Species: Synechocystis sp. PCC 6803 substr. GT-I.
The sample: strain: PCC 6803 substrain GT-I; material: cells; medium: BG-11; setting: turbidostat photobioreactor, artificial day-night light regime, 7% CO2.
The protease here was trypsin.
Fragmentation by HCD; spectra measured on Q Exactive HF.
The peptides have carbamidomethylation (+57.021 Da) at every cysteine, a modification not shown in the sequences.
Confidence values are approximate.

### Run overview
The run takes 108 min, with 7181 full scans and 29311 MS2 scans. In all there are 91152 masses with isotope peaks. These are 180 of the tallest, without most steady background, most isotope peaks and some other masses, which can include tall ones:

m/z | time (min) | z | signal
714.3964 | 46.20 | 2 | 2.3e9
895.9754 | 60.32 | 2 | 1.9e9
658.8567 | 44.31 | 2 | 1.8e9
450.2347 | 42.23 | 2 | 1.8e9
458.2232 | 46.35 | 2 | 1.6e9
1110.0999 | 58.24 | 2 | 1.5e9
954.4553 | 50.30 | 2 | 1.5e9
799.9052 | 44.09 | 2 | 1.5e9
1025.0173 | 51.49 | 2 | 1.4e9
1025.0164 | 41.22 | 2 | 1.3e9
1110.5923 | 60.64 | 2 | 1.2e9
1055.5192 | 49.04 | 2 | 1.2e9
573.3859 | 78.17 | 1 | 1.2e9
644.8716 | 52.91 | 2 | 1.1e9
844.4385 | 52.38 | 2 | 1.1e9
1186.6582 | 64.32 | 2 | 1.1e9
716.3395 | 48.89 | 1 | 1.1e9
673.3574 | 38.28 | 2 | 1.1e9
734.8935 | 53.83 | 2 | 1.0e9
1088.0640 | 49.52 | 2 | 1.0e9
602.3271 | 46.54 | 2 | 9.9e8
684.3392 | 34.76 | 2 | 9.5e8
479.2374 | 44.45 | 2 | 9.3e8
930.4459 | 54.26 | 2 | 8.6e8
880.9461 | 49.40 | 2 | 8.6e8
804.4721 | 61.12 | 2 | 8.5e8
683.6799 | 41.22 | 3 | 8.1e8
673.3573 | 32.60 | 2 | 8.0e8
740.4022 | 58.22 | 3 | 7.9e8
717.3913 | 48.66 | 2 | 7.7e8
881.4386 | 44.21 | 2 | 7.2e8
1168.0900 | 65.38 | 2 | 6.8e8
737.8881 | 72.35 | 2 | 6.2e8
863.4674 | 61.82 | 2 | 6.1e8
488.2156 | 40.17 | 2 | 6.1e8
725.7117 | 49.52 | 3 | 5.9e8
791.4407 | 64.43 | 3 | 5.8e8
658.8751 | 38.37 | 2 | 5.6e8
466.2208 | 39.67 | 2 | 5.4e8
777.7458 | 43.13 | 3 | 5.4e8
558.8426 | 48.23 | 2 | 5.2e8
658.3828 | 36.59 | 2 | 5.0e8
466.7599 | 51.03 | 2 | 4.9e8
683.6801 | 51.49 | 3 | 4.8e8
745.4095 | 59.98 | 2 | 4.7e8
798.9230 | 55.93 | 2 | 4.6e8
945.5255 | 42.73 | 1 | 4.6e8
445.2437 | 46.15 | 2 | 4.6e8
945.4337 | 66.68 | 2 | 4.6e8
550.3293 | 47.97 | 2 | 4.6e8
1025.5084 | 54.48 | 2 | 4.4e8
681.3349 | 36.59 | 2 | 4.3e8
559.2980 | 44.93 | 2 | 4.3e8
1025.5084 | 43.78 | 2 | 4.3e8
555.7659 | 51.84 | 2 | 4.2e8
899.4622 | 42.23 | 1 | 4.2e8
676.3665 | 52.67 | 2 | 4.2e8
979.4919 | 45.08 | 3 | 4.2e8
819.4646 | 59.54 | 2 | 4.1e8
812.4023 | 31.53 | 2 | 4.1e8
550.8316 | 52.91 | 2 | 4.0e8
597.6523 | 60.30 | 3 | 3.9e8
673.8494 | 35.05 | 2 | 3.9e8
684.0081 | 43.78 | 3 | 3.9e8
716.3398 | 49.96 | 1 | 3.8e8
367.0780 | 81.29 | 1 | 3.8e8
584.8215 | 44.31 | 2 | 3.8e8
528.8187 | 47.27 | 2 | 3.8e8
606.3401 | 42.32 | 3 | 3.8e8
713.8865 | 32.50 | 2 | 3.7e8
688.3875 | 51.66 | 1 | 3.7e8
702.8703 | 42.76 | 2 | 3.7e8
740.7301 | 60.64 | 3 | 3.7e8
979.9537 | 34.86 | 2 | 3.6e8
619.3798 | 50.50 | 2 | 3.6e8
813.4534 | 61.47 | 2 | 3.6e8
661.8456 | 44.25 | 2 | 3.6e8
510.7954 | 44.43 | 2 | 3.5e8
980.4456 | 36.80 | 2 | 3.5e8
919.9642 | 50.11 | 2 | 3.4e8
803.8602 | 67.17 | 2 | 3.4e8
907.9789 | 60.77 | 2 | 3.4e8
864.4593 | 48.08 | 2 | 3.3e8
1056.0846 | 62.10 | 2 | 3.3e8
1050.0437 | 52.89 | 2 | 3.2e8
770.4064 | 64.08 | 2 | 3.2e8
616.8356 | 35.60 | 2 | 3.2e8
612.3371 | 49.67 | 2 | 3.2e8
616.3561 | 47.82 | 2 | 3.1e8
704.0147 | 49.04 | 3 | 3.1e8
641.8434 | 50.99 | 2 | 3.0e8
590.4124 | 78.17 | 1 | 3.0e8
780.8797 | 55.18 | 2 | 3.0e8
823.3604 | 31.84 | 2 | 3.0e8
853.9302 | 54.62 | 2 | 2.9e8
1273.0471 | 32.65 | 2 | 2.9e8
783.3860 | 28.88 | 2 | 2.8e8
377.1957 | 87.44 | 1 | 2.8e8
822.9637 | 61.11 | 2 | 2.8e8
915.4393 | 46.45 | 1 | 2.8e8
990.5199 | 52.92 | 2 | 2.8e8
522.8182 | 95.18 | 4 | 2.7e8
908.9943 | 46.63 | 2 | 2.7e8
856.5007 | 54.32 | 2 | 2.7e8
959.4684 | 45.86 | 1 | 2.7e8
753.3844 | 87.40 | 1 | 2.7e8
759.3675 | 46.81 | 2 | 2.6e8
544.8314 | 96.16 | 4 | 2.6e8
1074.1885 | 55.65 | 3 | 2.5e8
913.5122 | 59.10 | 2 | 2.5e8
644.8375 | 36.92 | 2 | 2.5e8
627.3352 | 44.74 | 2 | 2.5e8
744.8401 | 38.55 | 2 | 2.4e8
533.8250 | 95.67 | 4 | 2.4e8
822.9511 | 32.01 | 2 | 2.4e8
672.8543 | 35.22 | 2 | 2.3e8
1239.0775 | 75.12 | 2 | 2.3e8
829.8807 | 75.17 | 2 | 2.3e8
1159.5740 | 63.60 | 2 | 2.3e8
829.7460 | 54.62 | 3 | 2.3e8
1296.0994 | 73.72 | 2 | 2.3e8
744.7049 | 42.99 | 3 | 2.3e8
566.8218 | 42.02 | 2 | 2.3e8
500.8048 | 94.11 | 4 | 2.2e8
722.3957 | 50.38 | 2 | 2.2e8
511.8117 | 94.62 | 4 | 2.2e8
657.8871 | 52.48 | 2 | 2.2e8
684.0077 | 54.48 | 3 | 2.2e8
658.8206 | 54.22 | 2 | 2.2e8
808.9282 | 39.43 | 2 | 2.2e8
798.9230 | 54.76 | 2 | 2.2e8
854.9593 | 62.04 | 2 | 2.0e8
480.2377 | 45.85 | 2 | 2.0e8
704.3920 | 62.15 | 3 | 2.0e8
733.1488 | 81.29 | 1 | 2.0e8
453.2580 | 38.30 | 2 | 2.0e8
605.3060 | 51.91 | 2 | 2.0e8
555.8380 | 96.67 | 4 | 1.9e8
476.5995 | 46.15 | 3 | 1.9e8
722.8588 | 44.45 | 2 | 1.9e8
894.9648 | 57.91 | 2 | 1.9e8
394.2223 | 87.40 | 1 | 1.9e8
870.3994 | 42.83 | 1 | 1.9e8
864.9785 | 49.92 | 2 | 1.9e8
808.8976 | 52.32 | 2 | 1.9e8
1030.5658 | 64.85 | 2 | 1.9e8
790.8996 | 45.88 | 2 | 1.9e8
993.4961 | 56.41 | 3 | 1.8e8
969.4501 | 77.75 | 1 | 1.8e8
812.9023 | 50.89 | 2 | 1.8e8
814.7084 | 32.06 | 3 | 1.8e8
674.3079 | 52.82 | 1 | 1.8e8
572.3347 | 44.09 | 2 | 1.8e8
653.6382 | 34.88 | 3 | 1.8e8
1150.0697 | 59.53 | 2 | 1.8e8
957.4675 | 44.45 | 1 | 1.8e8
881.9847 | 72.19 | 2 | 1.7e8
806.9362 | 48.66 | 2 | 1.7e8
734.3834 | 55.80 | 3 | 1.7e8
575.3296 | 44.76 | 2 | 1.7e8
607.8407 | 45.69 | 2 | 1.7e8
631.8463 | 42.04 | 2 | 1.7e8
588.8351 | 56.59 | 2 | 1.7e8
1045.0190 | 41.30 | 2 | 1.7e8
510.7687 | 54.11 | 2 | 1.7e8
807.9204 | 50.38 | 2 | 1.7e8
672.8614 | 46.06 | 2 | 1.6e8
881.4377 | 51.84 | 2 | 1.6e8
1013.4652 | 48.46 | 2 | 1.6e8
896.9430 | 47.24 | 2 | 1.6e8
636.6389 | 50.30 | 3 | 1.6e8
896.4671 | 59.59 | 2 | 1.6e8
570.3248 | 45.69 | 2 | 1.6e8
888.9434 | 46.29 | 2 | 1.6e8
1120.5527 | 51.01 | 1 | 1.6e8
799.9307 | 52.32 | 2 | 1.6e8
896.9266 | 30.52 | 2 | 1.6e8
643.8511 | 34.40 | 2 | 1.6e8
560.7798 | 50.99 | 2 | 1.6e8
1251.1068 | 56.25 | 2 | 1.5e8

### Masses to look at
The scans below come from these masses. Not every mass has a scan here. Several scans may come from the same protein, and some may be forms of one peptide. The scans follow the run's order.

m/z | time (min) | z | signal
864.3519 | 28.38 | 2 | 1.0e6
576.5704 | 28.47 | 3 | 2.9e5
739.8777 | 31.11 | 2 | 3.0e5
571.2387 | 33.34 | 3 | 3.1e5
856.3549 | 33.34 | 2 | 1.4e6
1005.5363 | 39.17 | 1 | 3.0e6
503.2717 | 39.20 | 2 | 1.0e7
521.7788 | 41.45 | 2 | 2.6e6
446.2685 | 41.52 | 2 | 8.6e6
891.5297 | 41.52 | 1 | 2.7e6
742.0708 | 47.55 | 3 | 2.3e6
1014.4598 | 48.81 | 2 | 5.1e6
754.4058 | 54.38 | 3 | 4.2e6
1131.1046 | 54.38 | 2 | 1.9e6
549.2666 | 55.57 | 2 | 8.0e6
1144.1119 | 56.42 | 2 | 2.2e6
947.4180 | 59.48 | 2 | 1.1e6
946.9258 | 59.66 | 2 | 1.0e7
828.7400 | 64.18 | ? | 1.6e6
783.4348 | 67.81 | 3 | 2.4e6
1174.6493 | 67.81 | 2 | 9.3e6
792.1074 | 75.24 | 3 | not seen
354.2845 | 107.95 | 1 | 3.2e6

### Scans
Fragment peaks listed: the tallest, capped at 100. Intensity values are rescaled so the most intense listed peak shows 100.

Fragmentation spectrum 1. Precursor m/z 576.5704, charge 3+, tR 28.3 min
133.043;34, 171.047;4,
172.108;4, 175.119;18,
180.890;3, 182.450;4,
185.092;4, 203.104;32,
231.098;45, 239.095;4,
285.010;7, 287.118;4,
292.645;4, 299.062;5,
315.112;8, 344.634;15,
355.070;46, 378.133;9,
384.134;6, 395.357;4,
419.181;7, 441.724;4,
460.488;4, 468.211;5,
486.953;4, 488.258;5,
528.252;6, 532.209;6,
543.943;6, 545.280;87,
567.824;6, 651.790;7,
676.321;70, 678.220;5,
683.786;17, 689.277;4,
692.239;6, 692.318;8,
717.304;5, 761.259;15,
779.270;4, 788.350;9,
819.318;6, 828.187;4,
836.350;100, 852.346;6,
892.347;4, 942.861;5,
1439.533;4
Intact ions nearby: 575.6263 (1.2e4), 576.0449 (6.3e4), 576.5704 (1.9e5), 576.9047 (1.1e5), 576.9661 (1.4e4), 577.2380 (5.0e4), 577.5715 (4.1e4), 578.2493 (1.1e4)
Best match: TEM[Oxidation]PGCSLCMGNQAR (prob. 0.95)
From: Aconitate hydratase B (acnB, P74582)
Explained peaks: 836.350 (y7); 545.280 (y5); 676.321 (y6); 231.098 (b2); 133.043 (immonium C(cam)); 203.104 (a2); 175.119 (y1); 761.259 (b7-H2O); 378.133 (b3); 315.112 (int. PGC); 528.252 (y5-NH3); 819.318 (y7-NH3); 532.209 (b5); 692.239 (b6); 488.258 (y4); 468.211 (b5-CH4SO); 892.347 (b8); 779.270 (b7)

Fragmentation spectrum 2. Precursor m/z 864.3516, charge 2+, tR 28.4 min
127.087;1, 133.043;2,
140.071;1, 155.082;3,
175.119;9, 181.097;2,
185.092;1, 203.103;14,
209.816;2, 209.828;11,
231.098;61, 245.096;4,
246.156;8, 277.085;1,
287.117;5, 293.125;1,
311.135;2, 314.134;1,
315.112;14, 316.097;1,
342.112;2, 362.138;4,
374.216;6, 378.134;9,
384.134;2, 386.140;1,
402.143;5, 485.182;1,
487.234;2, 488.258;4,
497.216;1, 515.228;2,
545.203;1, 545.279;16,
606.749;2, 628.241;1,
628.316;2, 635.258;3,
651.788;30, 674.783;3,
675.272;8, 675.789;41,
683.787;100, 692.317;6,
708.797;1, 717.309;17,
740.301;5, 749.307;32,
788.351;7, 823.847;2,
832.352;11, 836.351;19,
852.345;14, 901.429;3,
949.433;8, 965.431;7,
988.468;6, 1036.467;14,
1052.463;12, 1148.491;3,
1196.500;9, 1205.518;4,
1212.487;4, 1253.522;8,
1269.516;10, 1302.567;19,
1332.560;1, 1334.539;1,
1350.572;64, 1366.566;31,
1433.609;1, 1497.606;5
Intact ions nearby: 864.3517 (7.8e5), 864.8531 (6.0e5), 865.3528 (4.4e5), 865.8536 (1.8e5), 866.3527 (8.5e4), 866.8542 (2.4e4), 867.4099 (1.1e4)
The same neutral mass as scan 1, at another charge and at about the same time. A modification may sit on another residue here, which would move the fragments between the two sites. Recurring here: scan 1's b2, y1, y4 and y5.
Best match: TEMPGCSLCM[Oxidation]GNQAR (prob. 0.95)
From: Aconitate hydratase B (acnB, P74582)
Explained peaks: 683.787 (y12 2+); 231.098 (b2); 749.307 (y13 2+); 1366.566 (y12); 651.788 (y12-CH4SO 2+); 1302.567 (y12-CH4SO); 717.309 (y13-CH4SO 2+); 545.279 (y5); 203.103 (a2); 852.345 (y7); 315.112 (int. PGC); 1052.463 (y9); 832.352 (precursor-CH4SO 2+); 1269.516 (y11); 175.119 (y1); 675.272 (y12-NH3 2+); 246.156 (y2); 788.351 (y7-CH4SO); 965.431 (y8); 374.216 (y3); 692.317 (y6); 988.468 (y9-CH4SO); 740.301 (y13-H2O 2+); 1497.606 (y13); 402.143 (int. PGCS); 1212.487 (y10); 488.258 (y4); 362.138 (b3); 1205.518 (y11-CH4SO); 901.429 (y8-CH4SO); 674.783 (y12-H2O 2+); 155.082 (int. PG); 635.258 (y11 2+); 1148.491 (y10-CH4SO); 515.228 (int. PGCSL); 133.043 (immonium C(cam)); 606.749 (y10 2+); 628.316 (y6-CH4SO); 1433.609 (y13-CH4SO); 127.087 (int. PG-CO)

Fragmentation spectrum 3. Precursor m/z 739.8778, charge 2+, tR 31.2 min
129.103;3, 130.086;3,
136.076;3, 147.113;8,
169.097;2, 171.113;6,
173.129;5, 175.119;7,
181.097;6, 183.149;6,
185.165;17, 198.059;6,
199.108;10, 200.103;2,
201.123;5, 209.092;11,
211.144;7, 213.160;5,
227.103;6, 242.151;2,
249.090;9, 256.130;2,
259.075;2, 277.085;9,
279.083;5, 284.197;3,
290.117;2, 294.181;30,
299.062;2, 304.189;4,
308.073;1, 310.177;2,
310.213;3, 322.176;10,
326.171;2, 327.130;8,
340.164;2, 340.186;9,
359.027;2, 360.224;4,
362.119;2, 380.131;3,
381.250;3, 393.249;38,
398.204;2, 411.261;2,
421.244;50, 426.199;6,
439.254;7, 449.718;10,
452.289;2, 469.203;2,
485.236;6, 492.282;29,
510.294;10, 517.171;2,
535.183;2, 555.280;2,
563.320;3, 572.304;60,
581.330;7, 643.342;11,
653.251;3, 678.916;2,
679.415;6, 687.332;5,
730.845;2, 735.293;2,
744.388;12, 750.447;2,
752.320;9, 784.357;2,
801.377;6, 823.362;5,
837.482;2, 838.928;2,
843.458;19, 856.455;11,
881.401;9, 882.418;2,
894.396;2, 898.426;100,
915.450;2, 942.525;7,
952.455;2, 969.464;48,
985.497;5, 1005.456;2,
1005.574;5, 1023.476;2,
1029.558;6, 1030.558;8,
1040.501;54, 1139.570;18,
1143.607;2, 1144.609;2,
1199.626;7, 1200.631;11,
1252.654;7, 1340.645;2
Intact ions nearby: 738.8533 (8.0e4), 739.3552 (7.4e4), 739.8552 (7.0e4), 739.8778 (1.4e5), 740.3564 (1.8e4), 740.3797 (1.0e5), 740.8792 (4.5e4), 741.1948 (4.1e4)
Best match: EPIVAAPNDPDNVK (prob. 0.99)
From: Aconitate hydratase B (acnB, P74582)
Explained peaks: 898.426 (y8); 572.304 (y5); 1040.501 (y10); 421.244 (b4-H2O); 969.464 (y9); 492.282 (b5-H2O); 1139.570 (y11); 185.165 (int. IV-CO); 209.092 (b2-H2O); 510.294 (b5); 322.176 (b3-H2O); 449.718 (y8 2+); 199.108 (a2); 340.186 (b3); 881.401 (y8-NH3); 147.113 (y1); 327.130 (int. PND); 439.254 (b4); 1252.654 (y12); 581.330 (b6); 211.144 (int. PI); 485.236 (y9 2+); 183.149 (int. PI-CO); 426.199 (int. PDNV); 801.377 (y7); 227.103 (b2); 171.113 (int. VA); 687.332 (y6); 213.160 (int. IV); 360.224 (y3); 284.197 (int. IVA); 310.213 (int. PIV); 381.250 (int. PIVA); 129.103 (y1-H2O); 563.320 (b6-H2O); 653.251 (int. PNDPDN); 130.086 (y1-NH3); 169.097 (int. AP); 452.289 (int. PIVAA); 1023.476 (y10-NH3); 411.261 (a4); 555.280 (y5-NH3); 242.151 (int. VAA)

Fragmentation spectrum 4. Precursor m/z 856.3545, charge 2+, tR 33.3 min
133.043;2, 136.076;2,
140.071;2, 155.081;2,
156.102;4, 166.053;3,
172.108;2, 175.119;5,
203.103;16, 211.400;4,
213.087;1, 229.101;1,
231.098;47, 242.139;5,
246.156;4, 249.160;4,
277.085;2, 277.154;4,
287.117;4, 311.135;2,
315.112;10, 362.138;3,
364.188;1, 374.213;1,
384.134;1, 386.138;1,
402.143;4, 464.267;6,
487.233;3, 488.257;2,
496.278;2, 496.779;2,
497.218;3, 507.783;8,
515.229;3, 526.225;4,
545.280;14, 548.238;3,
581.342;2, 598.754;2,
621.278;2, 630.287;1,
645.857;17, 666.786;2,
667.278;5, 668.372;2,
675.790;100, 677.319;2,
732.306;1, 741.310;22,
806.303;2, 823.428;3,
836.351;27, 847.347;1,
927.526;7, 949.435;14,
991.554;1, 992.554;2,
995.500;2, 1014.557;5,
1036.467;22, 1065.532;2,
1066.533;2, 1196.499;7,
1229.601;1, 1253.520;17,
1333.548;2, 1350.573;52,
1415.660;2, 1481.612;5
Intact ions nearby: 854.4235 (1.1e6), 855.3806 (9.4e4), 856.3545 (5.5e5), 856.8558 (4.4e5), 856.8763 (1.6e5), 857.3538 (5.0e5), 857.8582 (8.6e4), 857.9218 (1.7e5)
Compared with scan 2, this peptide measures about 15.99 Da lighter. The peaks in common include that scan's b2, b3, y1, y2, y3, y4 and y5. Shifted by that mass, divided by the ion's charge: that scan's y7 to 836.351, y8 to 949.435, y9 to 1036.467, y10 to 1196.499, y10 2+ to 598.754.
Best match: TEMPGCSLCMGNQAR (prob. 0.99)
From: Aconitate hydratase B (acnB, P74582)
Explained peaks: 675.790 (y12 2+); 1350.573 (y12); 231.098 (b2); 836.351 (y7); 741.310 (y13 2+); 1036.467 (y9); 1253.520 (y11); 203.103 (a2); 949.435 (y8); 545.280 (y5); 315.112 (int. PGC); 1196.499 (y10); 175.119 (y1); 667.278 (y12-NH3 2+); 1481.612 (y13); 246.156 (y2); 402.143 (int. PGCS); 362.138 (b3); 515.229 (int. PGCSL); 155.081 (int. PG); 1333.548 (y12-NH3); 133.043 (immonium C(cam)); 488.257 (y4); 666.786 (y12-H2O 2+); 598.754 (y10 2+); 732.306 (y13-H2O 2+); 374.213 (y3); 229.101 (int. MP); 213.087 (b2-H2O); 847.347 (precursor-H2O 2+)

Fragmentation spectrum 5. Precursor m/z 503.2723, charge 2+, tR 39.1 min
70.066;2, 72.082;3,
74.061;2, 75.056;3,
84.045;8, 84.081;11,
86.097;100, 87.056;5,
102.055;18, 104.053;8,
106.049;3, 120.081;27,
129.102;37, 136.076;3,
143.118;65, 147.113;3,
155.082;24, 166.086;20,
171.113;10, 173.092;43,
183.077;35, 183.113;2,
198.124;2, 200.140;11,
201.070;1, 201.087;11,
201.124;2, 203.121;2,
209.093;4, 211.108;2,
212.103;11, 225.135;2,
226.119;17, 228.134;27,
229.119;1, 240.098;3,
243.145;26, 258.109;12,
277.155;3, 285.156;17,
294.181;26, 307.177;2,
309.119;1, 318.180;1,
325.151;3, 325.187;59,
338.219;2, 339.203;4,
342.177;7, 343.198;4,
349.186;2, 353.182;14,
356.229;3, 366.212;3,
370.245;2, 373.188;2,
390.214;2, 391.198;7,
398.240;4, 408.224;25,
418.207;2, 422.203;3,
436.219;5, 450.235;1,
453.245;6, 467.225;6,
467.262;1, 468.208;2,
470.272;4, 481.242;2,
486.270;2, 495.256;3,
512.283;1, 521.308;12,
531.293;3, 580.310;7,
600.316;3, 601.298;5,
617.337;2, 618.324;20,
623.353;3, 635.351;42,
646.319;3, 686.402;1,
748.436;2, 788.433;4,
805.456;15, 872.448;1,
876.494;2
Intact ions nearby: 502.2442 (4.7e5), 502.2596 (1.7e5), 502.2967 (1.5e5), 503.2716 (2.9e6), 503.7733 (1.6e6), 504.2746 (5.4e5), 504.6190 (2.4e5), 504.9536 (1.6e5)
Best match: EAGINLNKF (prob. 0.99)
From: Large ribosomal subunit protein bL28 (rpmB, P72851)
Explained peaks: 86.097 (immonium L/I); 143.118 (int. GI-CO); 173.092 (a2); 635.351 (y5); 183.077 (b2-H2O); 228.134 (int. IN); 120.081 (immonium F); 294.181 (y2); 243.145 (int. NK); 408.224 (y3); 166.086 (y1); 618.324 (y5-NH3); 102.055 (a1); 285.156 (int. GIN); 805.456 (y7); 353.182 (b4-H2O); 258.109 (b3); 521.308 (y4); 201.087 (b2); 84.081 (immonium K-NH3); 200.140 (int. IN-CO); 171.113 (int. GI); 84.045 (immonium E-H2O); 391.198 (y3-NH3); 342.177 (int. NLN); 580.310 (b6-H2O); 467.225 (b5-H2O); 87.056 (immonium N); 788.433 (y7-NH3); 398.240 (int. GINL); 470.272 (int. NLNK); 240.098 (b3-H2O); 356.229 (int. LNK); 277.155 (y2-NH3); 366.212 (y6-NH3 2+); 468.208 (b5-NH3); 390.214 (y3-H2O); 876.494 (y8); 748.436 (y6); 318.180 (y5 2+)

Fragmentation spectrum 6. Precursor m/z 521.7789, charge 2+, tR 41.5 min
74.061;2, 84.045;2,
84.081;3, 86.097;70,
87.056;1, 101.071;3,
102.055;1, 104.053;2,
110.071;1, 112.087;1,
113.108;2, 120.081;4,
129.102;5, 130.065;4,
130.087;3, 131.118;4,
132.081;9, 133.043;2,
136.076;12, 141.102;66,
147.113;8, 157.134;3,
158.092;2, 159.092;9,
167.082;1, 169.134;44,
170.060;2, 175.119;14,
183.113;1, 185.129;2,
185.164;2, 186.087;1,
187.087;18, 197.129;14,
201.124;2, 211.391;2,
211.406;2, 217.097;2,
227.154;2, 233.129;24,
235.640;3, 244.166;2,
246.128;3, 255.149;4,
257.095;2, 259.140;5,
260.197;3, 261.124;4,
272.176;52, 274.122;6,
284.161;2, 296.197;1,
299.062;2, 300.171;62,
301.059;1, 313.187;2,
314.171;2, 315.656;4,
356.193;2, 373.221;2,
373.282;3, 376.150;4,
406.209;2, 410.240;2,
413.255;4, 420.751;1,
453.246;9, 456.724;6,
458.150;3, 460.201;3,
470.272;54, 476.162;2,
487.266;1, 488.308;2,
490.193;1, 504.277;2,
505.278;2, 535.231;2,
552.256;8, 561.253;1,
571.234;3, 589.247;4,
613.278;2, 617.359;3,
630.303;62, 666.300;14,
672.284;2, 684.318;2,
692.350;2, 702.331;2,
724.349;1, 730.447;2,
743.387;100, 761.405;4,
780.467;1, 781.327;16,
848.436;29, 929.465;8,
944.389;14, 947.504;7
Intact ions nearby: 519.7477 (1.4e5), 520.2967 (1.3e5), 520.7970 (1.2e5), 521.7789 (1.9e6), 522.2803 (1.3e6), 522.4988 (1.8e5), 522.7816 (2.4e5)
Best match: LWICPPTR (prob. 0.99)
From: Aconitate hydratase B (acnB, P74582)
Explained peaks: 743.387 (y6); 86.097 (immonium L/I); 300.171 (b2); 630.303 (y5); 470.272 (y4); 272.176 (a2); 175.119 (y1); 159.092 (immonium W); 453.246 (y4-NH3); 929.465 (y7); 274.122 (int. IC); 456.724 (y7-NH3 2+); 259.140 (y2-NH3); 315.656 (y5 2+); 413.255 (b3); 460.201 (int. WIC); 235.640 (y4 2+); 246.128 (int. IC-CO); 613.278 (y5-NH3); 158.092 (y1-NH3); 373.221 (y3); 74.061 (immonium T); 133.043 (immonium C(cam)); 356.193 (y3-NH3); 112.087 (immonium R-NH3)

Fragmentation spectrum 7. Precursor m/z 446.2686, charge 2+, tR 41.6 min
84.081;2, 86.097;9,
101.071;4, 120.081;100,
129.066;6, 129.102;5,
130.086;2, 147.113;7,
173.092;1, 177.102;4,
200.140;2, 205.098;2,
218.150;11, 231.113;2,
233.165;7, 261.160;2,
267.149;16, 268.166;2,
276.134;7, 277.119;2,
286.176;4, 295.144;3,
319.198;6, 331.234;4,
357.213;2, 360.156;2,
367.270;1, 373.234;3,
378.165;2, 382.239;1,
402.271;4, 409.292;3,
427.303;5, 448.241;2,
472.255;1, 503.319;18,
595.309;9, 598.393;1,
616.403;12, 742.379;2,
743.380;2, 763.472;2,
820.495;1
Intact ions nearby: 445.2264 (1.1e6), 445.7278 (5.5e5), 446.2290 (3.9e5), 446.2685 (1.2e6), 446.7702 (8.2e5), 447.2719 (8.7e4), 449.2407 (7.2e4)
Best match: AGFLTAIAK (prob. 0.99)
From: Aconitate hydratase B (acnB, P74582)
Explained peaks: 120.081 (immonium F); 503.319 (y5); 616.403 (y6); 218.150 (y2); 86.097 (immonium L/I); 276.134 (b3); 147.113 (y1); 233.165 (int. FL-CO); 129.066 (b2); 129.102 (y1-H2O); 101.071 (a2); 177.102 (int. GF-CO); 402.271 (y4); 331.234 (y3); 286.176 (int. LTA); 373.234 (y7-H2O 2+); 261.160 (int. FL); 130.086 (y1-NH3); 357.213 (int. TAIA); 205.098 (int. GF); 200.140 (y2-H2O); 268.166 (int. LTA-H2O); 84.081 (immonium K-NH3); 763.472 (y7); 820.495 (y8); 382.239 (y7 2+); 173.092 (int. TA); 472.255 (b5-H2O); 598.393 (y6-H2O)
Further peaks fit a co-eluting peptide: FFFETAK, charge 2, m/z 445.23; its peaks: 295.144 (b2); 319.198 (y3); 448.241 (y4); 595.309 (y5); 742.379 (y6)

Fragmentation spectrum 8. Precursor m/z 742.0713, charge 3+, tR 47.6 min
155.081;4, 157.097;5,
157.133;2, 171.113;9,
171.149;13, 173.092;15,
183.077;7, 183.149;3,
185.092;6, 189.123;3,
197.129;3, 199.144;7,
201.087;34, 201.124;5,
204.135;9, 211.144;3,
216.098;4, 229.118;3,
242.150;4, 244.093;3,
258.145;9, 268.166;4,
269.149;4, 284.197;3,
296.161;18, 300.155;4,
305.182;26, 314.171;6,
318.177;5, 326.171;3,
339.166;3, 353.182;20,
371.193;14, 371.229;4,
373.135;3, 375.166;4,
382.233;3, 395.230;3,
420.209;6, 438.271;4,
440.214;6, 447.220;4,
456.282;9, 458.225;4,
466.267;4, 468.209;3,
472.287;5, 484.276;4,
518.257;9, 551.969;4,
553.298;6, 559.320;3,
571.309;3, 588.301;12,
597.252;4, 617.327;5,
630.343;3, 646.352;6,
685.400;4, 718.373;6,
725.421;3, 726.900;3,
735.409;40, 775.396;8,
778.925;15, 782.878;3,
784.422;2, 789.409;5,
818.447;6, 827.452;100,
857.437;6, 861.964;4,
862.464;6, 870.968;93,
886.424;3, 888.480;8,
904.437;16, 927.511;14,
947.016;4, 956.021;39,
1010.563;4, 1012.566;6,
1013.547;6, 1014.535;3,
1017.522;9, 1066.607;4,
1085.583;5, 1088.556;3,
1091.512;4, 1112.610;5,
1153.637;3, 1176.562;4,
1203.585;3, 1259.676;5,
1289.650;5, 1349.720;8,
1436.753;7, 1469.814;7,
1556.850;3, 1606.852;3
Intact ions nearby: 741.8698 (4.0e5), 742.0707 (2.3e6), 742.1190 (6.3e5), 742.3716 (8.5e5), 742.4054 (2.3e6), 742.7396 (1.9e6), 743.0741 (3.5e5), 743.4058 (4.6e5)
Best match: EALGLSPSPLFVRPTAPADTGK (prob. 0.99)
From: Aconitate hydratase B (acnB, P74582)
Explained peaks: 827.452 (y16 2+); 870.968 (y17 2+); 735.409 (y14 2+); 956.021 (y19 2+); 201.087 (b2); 305.182 (y3); 353.182 (b4-H2O); 296.161 (b3-H2O); 778.925 (y15 2+); 173.092 (a2); 927.511 (y18 2+); 371.193 (b4); 588.301 (y6); 204.135 (y2); 258.145 (int. GLS); 171.113 (int. LG); 456.282 (a5); 183.077 (b2-H2O); 1469.814 (y14); 1012.566 (y20 2+); 862.464 (y17-H2O 2+ iso1); 553.298 (b6-H2O); 185.092 (int. SP); 857.437 (y9); 818.447 (y16-H2O 2+); 1013.547 (y10); 314.171 (b3); 420.209 (y4); 1112.610 (b11); 201.124 (int. LS); 1259.676 (y12); 157.097 (int. SP-CO); 242.150 (int. ALG); 484.276 (b5); 947.016 (y19-H2O 2+); 861.964 (y17-H2O 2+); 371.229 (int. LGLS); 466.267 (b5-H2O); 1556.850 (y15); 183.149 (int. PL-CO); 211.144 (int. PL); 284.197 (int. LGL); 630.343 (y12 2+); 571.309 (b6); 726.900 (y14-NH3 2+); 395.230 (int. PSPL)

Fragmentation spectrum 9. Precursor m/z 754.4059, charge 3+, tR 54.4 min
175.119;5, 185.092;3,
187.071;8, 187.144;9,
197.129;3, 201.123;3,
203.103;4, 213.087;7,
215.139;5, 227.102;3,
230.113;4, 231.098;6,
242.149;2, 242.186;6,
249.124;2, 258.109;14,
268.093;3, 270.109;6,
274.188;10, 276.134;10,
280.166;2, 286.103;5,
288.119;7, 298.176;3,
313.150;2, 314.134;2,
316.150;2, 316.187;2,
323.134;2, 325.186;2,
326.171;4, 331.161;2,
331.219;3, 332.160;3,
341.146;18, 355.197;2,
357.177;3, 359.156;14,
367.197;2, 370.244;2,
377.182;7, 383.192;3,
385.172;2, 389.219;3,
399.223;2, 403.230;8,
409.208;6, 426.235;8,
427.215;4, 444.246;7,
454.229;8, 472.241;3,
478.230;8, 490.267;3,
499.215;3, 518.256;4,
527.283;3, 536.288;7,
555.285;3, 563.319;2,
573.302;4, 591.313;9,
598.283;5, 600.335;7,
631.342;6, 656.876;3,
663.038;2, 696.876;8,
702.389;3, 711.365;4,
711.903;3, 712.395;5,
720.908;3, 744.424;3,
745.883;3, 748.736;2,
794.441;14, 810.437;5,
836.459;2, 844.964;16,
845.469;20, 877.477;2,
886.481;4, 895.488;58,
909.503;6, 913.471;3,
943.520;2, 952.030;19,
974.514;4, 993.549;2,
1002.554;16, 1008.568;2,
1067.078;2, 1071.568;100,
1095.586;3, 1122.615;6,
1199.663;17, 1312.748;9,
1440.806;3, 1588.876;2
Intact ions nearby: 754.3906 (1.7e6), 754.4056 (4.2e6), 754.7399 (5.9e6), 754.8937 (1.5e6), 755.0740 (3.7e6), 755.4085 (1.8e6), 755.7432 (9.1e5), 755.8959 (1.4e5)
Best match: AGETITTFQLKPETILDEVR (prob. 0.99)
From: Aconitate hydratase B (acnB, P74582)
Explained peaks: 1071.568 (y9); 895.488 (y15 2+); 845.469 (y7); 952.030 (y16 2+); 341.146 (b4-H2O); 1199.663 (y10); 1002.554 (y17 2+); 844.964 (y14 2+); 359.156 (b4); 258.109 (b3); 794.441 (y13 2+); 274.188 (y2); 276.134 (int. FQ); 1312.748 (y11); 187.144 (int. TI-CO); 403.230 (y3); 454.229 (b5-H2O); 478.230 (int. TTFQ); 187.071 (int. GE); 600.335 (y10 2+); 444.246 (a5); 288.119 (int. GET); 213.087 (int. ET-H2O); 377.182 (int. TFQ); 536.288 (y9 2+); 631.342 (y5); 270.109 (int. GET-H2O); 231.098 (int. ET); 242.186 (int. LK); 175.119 (y1); 215.139 (int. TI); 712.395 (y12-NH3 2+); 518.256 (y4); 974.514 (y8); 203.103 (int. TT); 230.113 (a3); 886.481 (y15-H2O 2+); 720.908 (y12 2+); 185.092 (int. TT-H2O); 298.176 (int. TIT-H2O); 1095.586 (y19 2+); 744.424 (y6); 389.219 (int. FQL); 711.903 (y12-H2O 2+); 1440.806 (y12); 527.283 (y9-H2O 2+); 227.102 (int. PE); 472.241 (b5); 656.876 (y11 2+); 197.129 (int. TI-H2O); 490.267 (int. TFQL); 1067.078 (y18 2+); 331.161 (a4); 355.197 (int. KPE); 943.520 (y16-NH3 2+); 249.124 (int. TF); 748.736 (precursor-NH3 3+); 370.244 (int. QLK); 242.149 (int. QL); 316.187 (int. TIT); 993.549 (y17-H2O 2+); 836.459 (y14-NH3 2+)

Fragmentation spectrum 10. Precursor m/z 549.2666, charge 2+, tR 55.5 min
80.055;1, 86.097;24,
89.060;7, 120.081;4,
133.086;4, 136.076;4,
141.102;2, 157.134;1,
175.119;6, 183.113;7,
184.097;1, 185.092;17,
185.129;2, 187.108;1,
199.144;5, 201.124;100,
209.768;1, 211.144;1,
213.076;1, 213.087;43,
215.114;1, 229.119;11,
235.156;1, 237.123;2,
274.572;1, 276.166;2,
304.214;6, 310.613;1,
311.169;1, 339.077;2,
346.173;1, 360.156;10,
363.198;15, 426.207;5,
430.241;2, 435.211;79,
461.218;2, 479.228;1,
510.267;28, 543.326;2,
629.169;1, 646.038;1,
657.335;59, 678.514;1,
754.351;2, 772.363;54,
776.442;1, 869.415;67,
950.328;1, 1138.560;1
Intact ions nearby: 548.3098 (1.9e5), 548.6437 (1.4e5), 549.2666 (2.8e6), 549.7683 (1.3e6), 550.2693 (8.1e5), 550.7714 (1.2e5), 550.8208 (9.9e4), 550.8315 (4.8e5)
Best match: DLPDFFSTR (prob. 0.99)
From: Aconitate hydratase B (acnB, P74582)
Explained peaks: 201.124 (a2); 435.211 (y7 2+); 869.415 (y7); 657.335 (y5); 772.363 (y6); 213.087 (int. PD); 510.267 (y4); 86.097 (immonium L/I); 185.092 (int. PD-CO); 363.198 (y3); 229.119 (b2); 360.156 (int. PDF); 175.119 (y1); 426.207 (y7-H2O 2+); 120.081 (immonium F); 276.166 (y2); 754.351 (y6-H2O); 211.144 (int. LP); 346.173 (y3-NH3)

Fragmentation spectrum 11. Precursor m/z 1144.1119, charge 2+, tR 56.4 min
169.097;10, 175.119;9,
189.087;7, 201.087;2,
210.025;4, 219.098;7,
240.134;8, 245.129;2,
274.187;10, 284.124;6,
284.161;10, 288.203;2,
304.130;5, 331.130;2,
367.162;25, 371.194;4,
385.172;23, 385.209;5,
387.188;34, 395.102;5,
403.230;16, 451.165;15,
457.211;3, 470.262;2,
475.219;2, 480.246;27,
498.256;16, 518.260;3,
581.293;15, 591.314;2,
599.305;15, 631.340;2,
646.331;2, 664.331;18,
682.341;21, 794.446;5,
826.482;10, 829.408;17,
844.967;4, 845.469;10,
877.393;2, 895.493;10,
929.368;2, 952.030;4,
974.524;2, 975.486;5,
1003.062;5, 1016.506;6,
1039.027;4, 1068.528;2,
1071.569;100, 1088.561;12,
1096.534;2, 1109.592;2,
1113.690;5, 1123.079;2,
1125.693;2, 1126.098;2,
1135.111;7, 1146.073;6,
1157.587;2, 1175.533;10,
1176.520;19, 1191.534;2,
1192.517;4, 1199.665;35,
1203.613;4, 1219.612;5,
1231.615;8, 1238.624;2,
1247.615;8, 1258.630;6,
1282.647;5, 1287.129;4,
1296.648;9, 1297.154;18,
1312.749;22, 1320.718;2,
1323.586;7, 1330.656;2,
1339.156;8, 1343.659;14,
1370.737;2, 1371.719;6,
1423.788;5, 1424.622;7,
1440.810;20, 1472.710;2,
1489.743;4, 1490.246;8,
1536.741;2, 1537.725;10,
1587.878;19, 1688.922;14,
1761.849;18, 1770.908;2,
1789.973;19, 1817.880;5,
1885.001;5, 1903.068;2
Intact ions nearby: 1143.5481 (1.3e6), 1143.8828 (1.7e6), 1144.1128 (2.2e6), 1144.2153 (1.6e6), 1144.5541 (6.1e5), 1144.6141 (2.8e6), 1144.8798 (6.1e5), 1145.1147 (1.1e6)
Relative to scan 9, the neutral mass is about 26.01 Da heavier. The peaks in common include scan 9's y9, y10, y11, y12, y13 2+, y14 2+, y15 2+ and y16 2+. Moved by the same mass: scan 9's b3 to 284.124, b4 to 385.172, b5 to 498.256.
Best match: [Delta:H(2)C(2)]-AGETITTFQLKPETILDEVR (prob. 0.85); something unlisted (prob. 0.15)
From: Aconitate hydratase B (acnB, P74582)
Explained peaks: 1071.569 (y9); 1199.665 (y10); 480.246 (b5-H2O); 367.162 (b4-H2O); 385.172 (b4); 1312.749 (y11); 682.341 (b7-H2O); 1440.810 (y12); 1789.973 (y15); 1587.878 (y13); 829.408 (b8-H2O); 498.256 (b5); 403.230 (y3); 581.293 (b6-H2O); 599.305 (b6); 1688.922 (y14); 1088.561 (b10); 274.187 (y2); 895.493 (y15 2+); 845.469 (y7); 175.119 (y1); 1135.111 (precursor-H2O 2+); 284.124 (b3); 1423.788 (y12-NH3); 1885.001 (b17); 975.486 (b9); 794.446 (y13 2+); 952.030 (y16 2+); 844.967 (y14 2+); 518.260 (y4); 631.340 (y5); 974.524 (y8); 470.262 (a5); 1903.068 (y16)

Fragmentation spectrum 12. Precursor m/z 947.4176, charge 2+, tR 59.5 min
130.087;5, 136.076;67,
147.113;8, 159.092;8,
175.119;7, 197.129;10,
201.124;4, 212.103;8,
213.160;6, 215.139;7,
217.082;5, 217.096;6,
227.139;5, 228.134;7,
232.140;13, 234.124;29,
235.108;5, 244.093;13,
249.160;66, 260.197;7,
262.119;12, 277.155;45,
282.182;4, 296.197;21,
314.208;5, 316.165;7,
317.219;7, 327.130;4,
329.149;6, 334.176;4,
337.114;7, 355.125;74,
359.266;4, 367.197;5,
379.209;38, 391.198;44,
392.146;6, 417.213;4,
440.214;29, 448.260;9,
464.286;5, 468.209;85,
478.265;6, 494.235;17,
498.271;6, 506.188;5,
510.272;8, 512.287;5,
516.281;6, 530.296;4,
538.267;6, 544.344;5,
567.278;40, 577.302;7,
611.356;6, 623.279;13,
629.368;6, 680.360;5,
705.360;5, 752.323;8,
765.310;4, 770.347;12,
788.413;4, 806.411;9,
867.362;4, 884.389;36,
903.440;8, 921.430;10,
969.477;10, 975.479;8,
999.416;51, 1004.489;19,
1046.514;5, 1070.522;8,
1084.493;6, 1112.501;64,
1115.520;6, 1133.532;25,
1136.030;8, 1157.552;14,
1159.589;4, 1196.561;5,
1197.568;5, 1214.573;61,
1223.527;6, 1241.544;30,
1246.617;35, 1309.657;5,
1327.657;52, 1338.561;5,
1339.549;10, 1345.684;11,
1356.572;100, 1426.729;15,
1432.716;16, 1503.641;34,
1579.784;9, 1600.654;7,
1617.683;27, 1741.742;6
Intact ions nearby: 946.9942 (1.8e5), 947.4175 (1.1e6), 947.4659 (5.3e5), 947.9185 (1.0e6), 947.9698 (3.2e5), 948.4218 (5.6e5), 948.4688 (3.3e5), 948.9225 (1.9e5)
Best match: YLNFN[Deamidated]EIDNFEDFGR (prob. 0.99)
From: Aconitate hydratase B (acnB, P74582)
Explained peaks: 1356.572 (y11); 136.076 (immonium Y); 249.160 (a2); 1112.501 (y9); 999.416 (y8); 277.155 (b2); 391.198 (b3); 379.209 (y3); 884.389 (y7); 1503.641 (y12); 1241.544 (y10); 234.124 (int. NF-CO); 1617.683 (y13); 494.235 (y4); 232.140 (y2); 623.279 (y5); 262.119 (int. NF); 770.347 (y6); 1339.549 (y11-NH3); 510.272 (a4); 752.323 (y12 2+); 1600.654 (y13-NH3); 228.134 (int. LN); 175.119 (y1); 392.146 (int. FN[Deamidated]E); 538.267 (b4); 1223.527 (y10-H2O); 506.188 (int. NFN[Deamidated]E); 1338.561 (y11-H2O); 765.310 (b6-NH3); 867.362 (y7-NH3)

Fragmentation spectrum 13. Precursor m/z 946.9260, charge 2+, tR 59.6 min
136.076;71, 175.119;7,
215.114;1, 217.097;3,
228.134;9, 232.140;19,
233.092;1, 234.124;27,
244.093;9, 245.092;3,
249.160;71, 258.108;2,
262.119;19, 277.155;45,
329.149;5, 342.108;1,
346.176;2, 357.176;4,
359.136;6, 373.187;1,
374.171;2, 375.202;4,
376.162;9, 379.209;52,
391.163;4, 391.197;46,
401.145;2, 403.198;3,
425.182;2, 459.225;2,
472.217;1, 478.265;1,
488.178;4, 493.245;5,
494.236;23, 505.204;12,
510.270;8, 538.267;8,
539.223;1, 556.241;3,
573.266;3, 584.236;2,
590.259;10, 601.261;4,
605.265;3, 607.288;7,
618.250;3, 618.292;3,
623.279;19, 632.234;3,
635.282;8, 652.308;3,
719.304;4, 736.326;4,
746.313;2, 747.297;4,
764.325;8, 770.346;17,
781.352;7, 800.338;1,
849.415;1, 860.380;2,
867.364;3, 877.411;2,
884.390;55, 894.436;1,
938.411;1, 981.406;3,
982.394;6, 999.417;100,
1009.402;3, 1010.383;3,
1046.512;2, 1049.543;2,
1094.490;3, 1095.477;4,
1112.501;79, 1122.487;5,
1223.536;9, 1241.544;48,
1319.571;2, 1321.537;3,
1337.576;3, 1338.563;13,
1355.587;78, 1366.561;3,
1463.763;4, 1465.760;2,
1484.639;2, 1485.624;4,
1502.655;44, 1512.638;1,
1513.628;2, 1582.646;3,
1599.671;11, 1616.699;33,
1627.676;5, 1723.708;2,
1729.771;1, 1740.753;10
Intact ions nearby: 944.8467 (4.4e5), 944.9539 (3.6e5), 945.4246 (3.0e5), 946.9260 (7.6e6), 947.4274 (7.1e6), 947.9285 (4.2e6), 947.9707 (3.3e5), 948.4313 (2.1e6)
Compared with scan 12, this peptide measures about 0.98 Da lighter. The peaks in common include scan 12's y3, y4, y5, y6, y7, y8, y9 and y10. Shifted by that mass: scan 12's y11 to 1355.587, y12 to 1502.655, y13 to 1616.699.
Best match: YLNFNEIDNFEDFGR (prob. 0.99)
From: Aconitate hydratase B (acnB, P74582)
Explained peaks: 999.417 (y8); 1112.501 (y9); 1355.587 (y11); 249.160 (a2); 136.076 (immonium Y); 884.390 (y7); 379.209 (y3); 1241.544 (y10); 391.197 (b3); 277.155 (b2); 1502.655 (y12); 1616.699 (y13); 234.124 (int. NF-CO); 494.236 (y4); 623.279 (y5); 232.140 (y2); 262.119 (int. NF); 770.346 (y6); 1338.563 (y11-NH3); 505.204 (int. NFNE); 1599.671 (y13-NH3); 244.093 (int. NE); 1223.536 (y10-H2O); 376.162 (int. NFN); 228.134 (int. LN); 510.270 (a4); 538.267 (b4); 635.282 (b5-NH3); 764.325 (b6-NH3); 781.352 (b6); 175.119 (y1); 982.394 (y8-NH3); 1485.624 (y12-NH3); 1095.477 (y9-NH3); 391.163 (int. FNE); 357.176 (int. NEI); 375.202 (int. LNF); 867.364 (y7-NH3); 981.406 (y8-H2O); 652.308 (b5); 1337.576 (y11-H2O); 1094.490 (y9-H2O); 605.265 (y5-H2O); 1484.639 (y12-H2O); 877.411 (b7-NH3); 374.171 (b3-NH3); 1729.771 (y14); 894.436 (b7); 938.411 (precursor-NH3 2+); 373.187 (b3-H2O); 215.114 (y2-NH3); 800.338 (y13-NH3 2+)

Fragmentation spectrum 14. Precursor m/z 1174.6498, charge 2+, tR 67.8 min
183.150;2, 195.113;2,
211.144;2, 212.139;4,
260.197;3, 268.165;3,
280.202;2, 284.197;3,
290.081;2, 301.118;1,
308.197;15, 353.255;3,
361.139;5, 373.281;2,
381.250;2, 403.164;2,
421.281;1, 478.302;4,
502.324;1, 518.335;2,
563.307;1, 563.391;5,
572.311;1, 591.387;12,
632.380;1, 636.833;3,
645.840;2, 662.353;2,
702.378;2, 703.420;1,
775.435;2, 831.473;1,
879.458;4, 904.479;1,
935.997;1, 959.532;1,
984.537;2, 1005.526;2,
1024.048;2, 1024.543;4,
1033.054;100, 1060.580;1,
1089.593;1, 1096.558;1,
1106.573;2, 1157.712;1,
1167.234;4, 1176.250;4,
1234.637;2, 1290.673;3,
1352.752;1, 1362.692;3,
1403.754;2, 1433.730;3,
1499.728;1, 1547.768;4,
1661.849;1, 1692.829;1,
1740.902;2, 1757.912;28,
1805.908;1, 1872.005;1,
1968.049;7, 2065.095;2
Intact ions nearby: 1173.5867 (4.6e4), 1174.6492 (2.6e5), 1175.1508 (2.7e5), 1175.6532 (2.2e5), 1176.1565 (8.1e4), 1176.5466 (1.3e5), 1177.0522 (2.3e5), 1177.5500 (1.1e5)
Best match: LGIPPLPLNAQQTTELCELLK (prob. 0.99)
From: Aconitate hydratase B (acnB, P74582)
Explained peaks: 1033.054 (y18 2+); 1757.912 (y15); 308.197 (int. IPP); 591.387 (b6); 1968.049 (y17); 563.391 (a6); 879.458 (y15 2+); 478.302 (b5); 1024.543 (y18-NH3 2+); 1547.768 (y13); 1433.730 (y12); 260.197 (y2); 353.255 (a4); 284.197 (b3); 268.165 (int. GIP); 1362.692 (y11); 403.164 (int. ELC); 381.250 (b4); 1106.573 (y9); 662.353 (y5); 518.335 (int. PPLPL); 775.435 (y6); 373.281 (y3); 1234.637 (y10); 2065.095 (y18); 211.144 (int. IP); 1005.526 (y8); 984.537 (y17 2+); 183.150 (int. IP-CO); 1024.048 (y18-H2O 2+); 195.113 (int. PP); 290.081 (int. CE); 502.324 (y4); 421.281 (int. IPPL); 1089.593 (y19 2+); 632.380 (int. PPLPLN); 935.997 (y16 2+); 904.479 (y7)

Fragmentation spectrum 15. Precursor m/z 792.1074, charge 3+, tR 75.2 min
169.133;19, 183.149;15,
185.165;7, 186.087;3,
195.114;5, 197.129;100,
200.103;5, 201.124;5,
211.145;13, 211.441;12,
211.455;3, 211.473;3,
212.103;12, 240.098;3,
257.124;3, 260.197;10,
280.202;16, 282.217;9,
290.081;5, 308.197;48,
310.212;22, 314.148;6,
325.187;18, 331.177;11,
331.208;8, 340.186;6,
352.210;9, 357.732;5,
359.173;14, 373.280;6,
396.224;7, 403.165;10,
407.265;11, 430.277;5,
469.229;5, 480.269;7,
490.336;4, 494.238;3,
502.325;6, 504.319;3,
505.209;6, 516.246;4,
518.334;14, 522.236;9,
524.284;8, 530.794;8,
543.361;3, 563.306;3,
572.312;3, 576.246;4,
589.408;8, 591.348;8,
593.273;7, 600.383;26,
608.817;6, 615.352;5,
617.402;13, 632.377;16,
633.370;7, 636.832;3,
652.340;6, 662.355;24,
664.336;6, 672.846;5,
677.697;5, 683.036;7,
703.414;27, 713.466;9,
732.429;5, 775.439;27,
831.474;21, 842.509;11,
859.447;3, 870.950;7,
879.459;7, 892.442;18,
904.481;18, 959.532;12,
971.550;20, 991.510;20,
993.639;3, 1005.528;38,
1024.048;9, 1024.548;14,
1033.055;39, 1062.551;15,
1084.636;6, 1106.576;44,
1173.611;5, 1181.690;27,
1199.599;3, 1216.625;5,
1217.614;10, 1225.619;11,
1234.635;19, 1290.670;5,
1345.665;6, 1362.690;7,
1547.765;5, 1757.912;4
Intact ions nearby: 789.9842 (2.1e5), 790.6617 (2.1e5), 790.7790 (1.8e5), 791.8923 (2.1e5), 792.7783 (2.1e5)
Compared with scan 14, the neutral mass is about 26.02 Da heavier. Shared peaks include scan 14's y8, y9, y10, y11, y13, y15, y15 2+ and y18 2+. Shifted by that mass: that scan's b3 to 310.212, b4 to 407.265, b5 to 504.319, b6 to 617.402.
Best match: [Delta:H(2)C(2)]-LGIPPLPLNAQQTTELCELLK (prob. 0.85); something unlisted (prob. 0.15)
From: Aconitate hydratase B (acnB, P74582)
Explained peaks: 197.129 (b2); 308.197 (int. IPP); 1106.576 (y9); 1033.055 (y18 2+); 1005.528 (y8); 775.439 (y6); 662.355 (y5); 310.212 (b3); 1234.635 (y10); 169.133 (a2); 904.481 (y7); 325.187 (int. PLN); 632.377 (int. PPLPLN); 183.149 (int. IP-CO); 518.334 (int. PPLPL); 1024.548 (y18-NH3 2+); 211.145 (int. IP); 617.402 (b6); 407.265 (b4); 1217.614 (y10-NH3); 403.165 (int. ELC); 260.197 (y2); 282.217 (a3); 1024.048 (y18-H2O 2+); 524.284 (int. PLNAQ); 589.408 (a6); 879.459 (y15 2+); 396.224 (int. PLNA); 870.950 (y15-NH3 2+); 1362.690 (y11); 373.280 (y3); 502.325 (y4); 314.148 (int. NAQ); 1345.665 (y11-NH3); 608.817 (y10-H2O 2+); 652.340 (int. PLNAQQ); 290.081 (int. CE); 1547.765 (y13); 672.846 (y11-H2O 2+); 200.103 (int. AQ); 1216.625 (y10-H2O); 195.114 (int. PP); 1757.912 (y15); 516.246 (int. LCEL); 186.087 (int. NA); 257.124 (int. QQ); 504.319 (b5)

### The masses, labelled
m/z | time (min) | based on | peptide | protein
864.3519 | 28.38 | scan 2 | TEMPGCSLCM[Oxidation]GNQAR | acnB
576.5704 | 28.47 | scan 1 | TEM[Oxidation]PGCSLCMGNQAR | acnB
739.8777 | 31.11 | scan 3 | EPIVAAPNDPDNVK | acnB
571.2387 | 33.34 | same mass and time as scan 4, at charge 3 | TEMPGCSLCMGNQAR | acnB
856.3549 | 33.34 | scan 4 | TEMPGCSLCMGNQAR | acnB
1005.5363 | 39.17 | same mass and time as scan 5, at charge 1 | EAGINLNKF | rpmB
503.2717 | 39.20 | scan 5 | EAGINLNKF | rpmB
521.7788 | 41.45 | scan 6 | LWICPPTR | acnB
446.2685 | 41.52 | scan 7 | AGFLTAIAK | acnB
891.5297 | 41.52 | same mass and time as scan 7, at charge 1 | AGFLTAIAK | acnB
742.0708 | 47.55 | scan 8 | EALGLSPSPLFVRPTAPADTGK | acnB
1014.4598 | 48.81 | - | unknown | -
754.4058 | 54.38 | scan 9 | AGETITTFQLKPETILDEVR | acnB
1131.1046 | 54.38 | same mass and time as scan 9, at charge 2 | AGETITTFQLKPETILDEVR | acnB
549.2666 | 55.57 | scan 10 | DLPDFFSTR | acnB
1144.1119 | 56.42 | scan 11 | [Delta:H(2)C(2)]-AGETITTFQLKPETILDEVR | acnB
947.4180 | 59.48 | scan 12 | YLNFN[Deamidated]EIDNFEDFGR | acnB
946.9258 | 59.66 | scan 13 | YLNFNEIDNFEDFGR | acnB
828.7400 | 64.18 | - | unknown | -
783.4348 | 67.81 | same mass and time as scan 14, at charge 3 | LGIPPLPLNAQQTTELCELLK | acnB
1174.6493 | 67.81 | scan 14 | LGIPPLPLNAQQTTELCELLK | acnB
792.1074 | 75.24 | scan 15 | [Delta:H(2)C(2)]-LGIPPLPLNAQQTTELCELLK | acnB
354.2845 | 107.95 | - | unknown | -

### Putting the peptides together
- Scans 1, 2, 3, 4, 6, 7, 8, 9, 10, 11, 12, 13, 14 and 15: 9 peptides of Aconitate hydratase B (acnB, P74582). These scans cover residues 15-35, 65-73, 311-330, 349-370, 449-457, 669-682, 724-731, 753-767 and 833-847 of its 868 residues.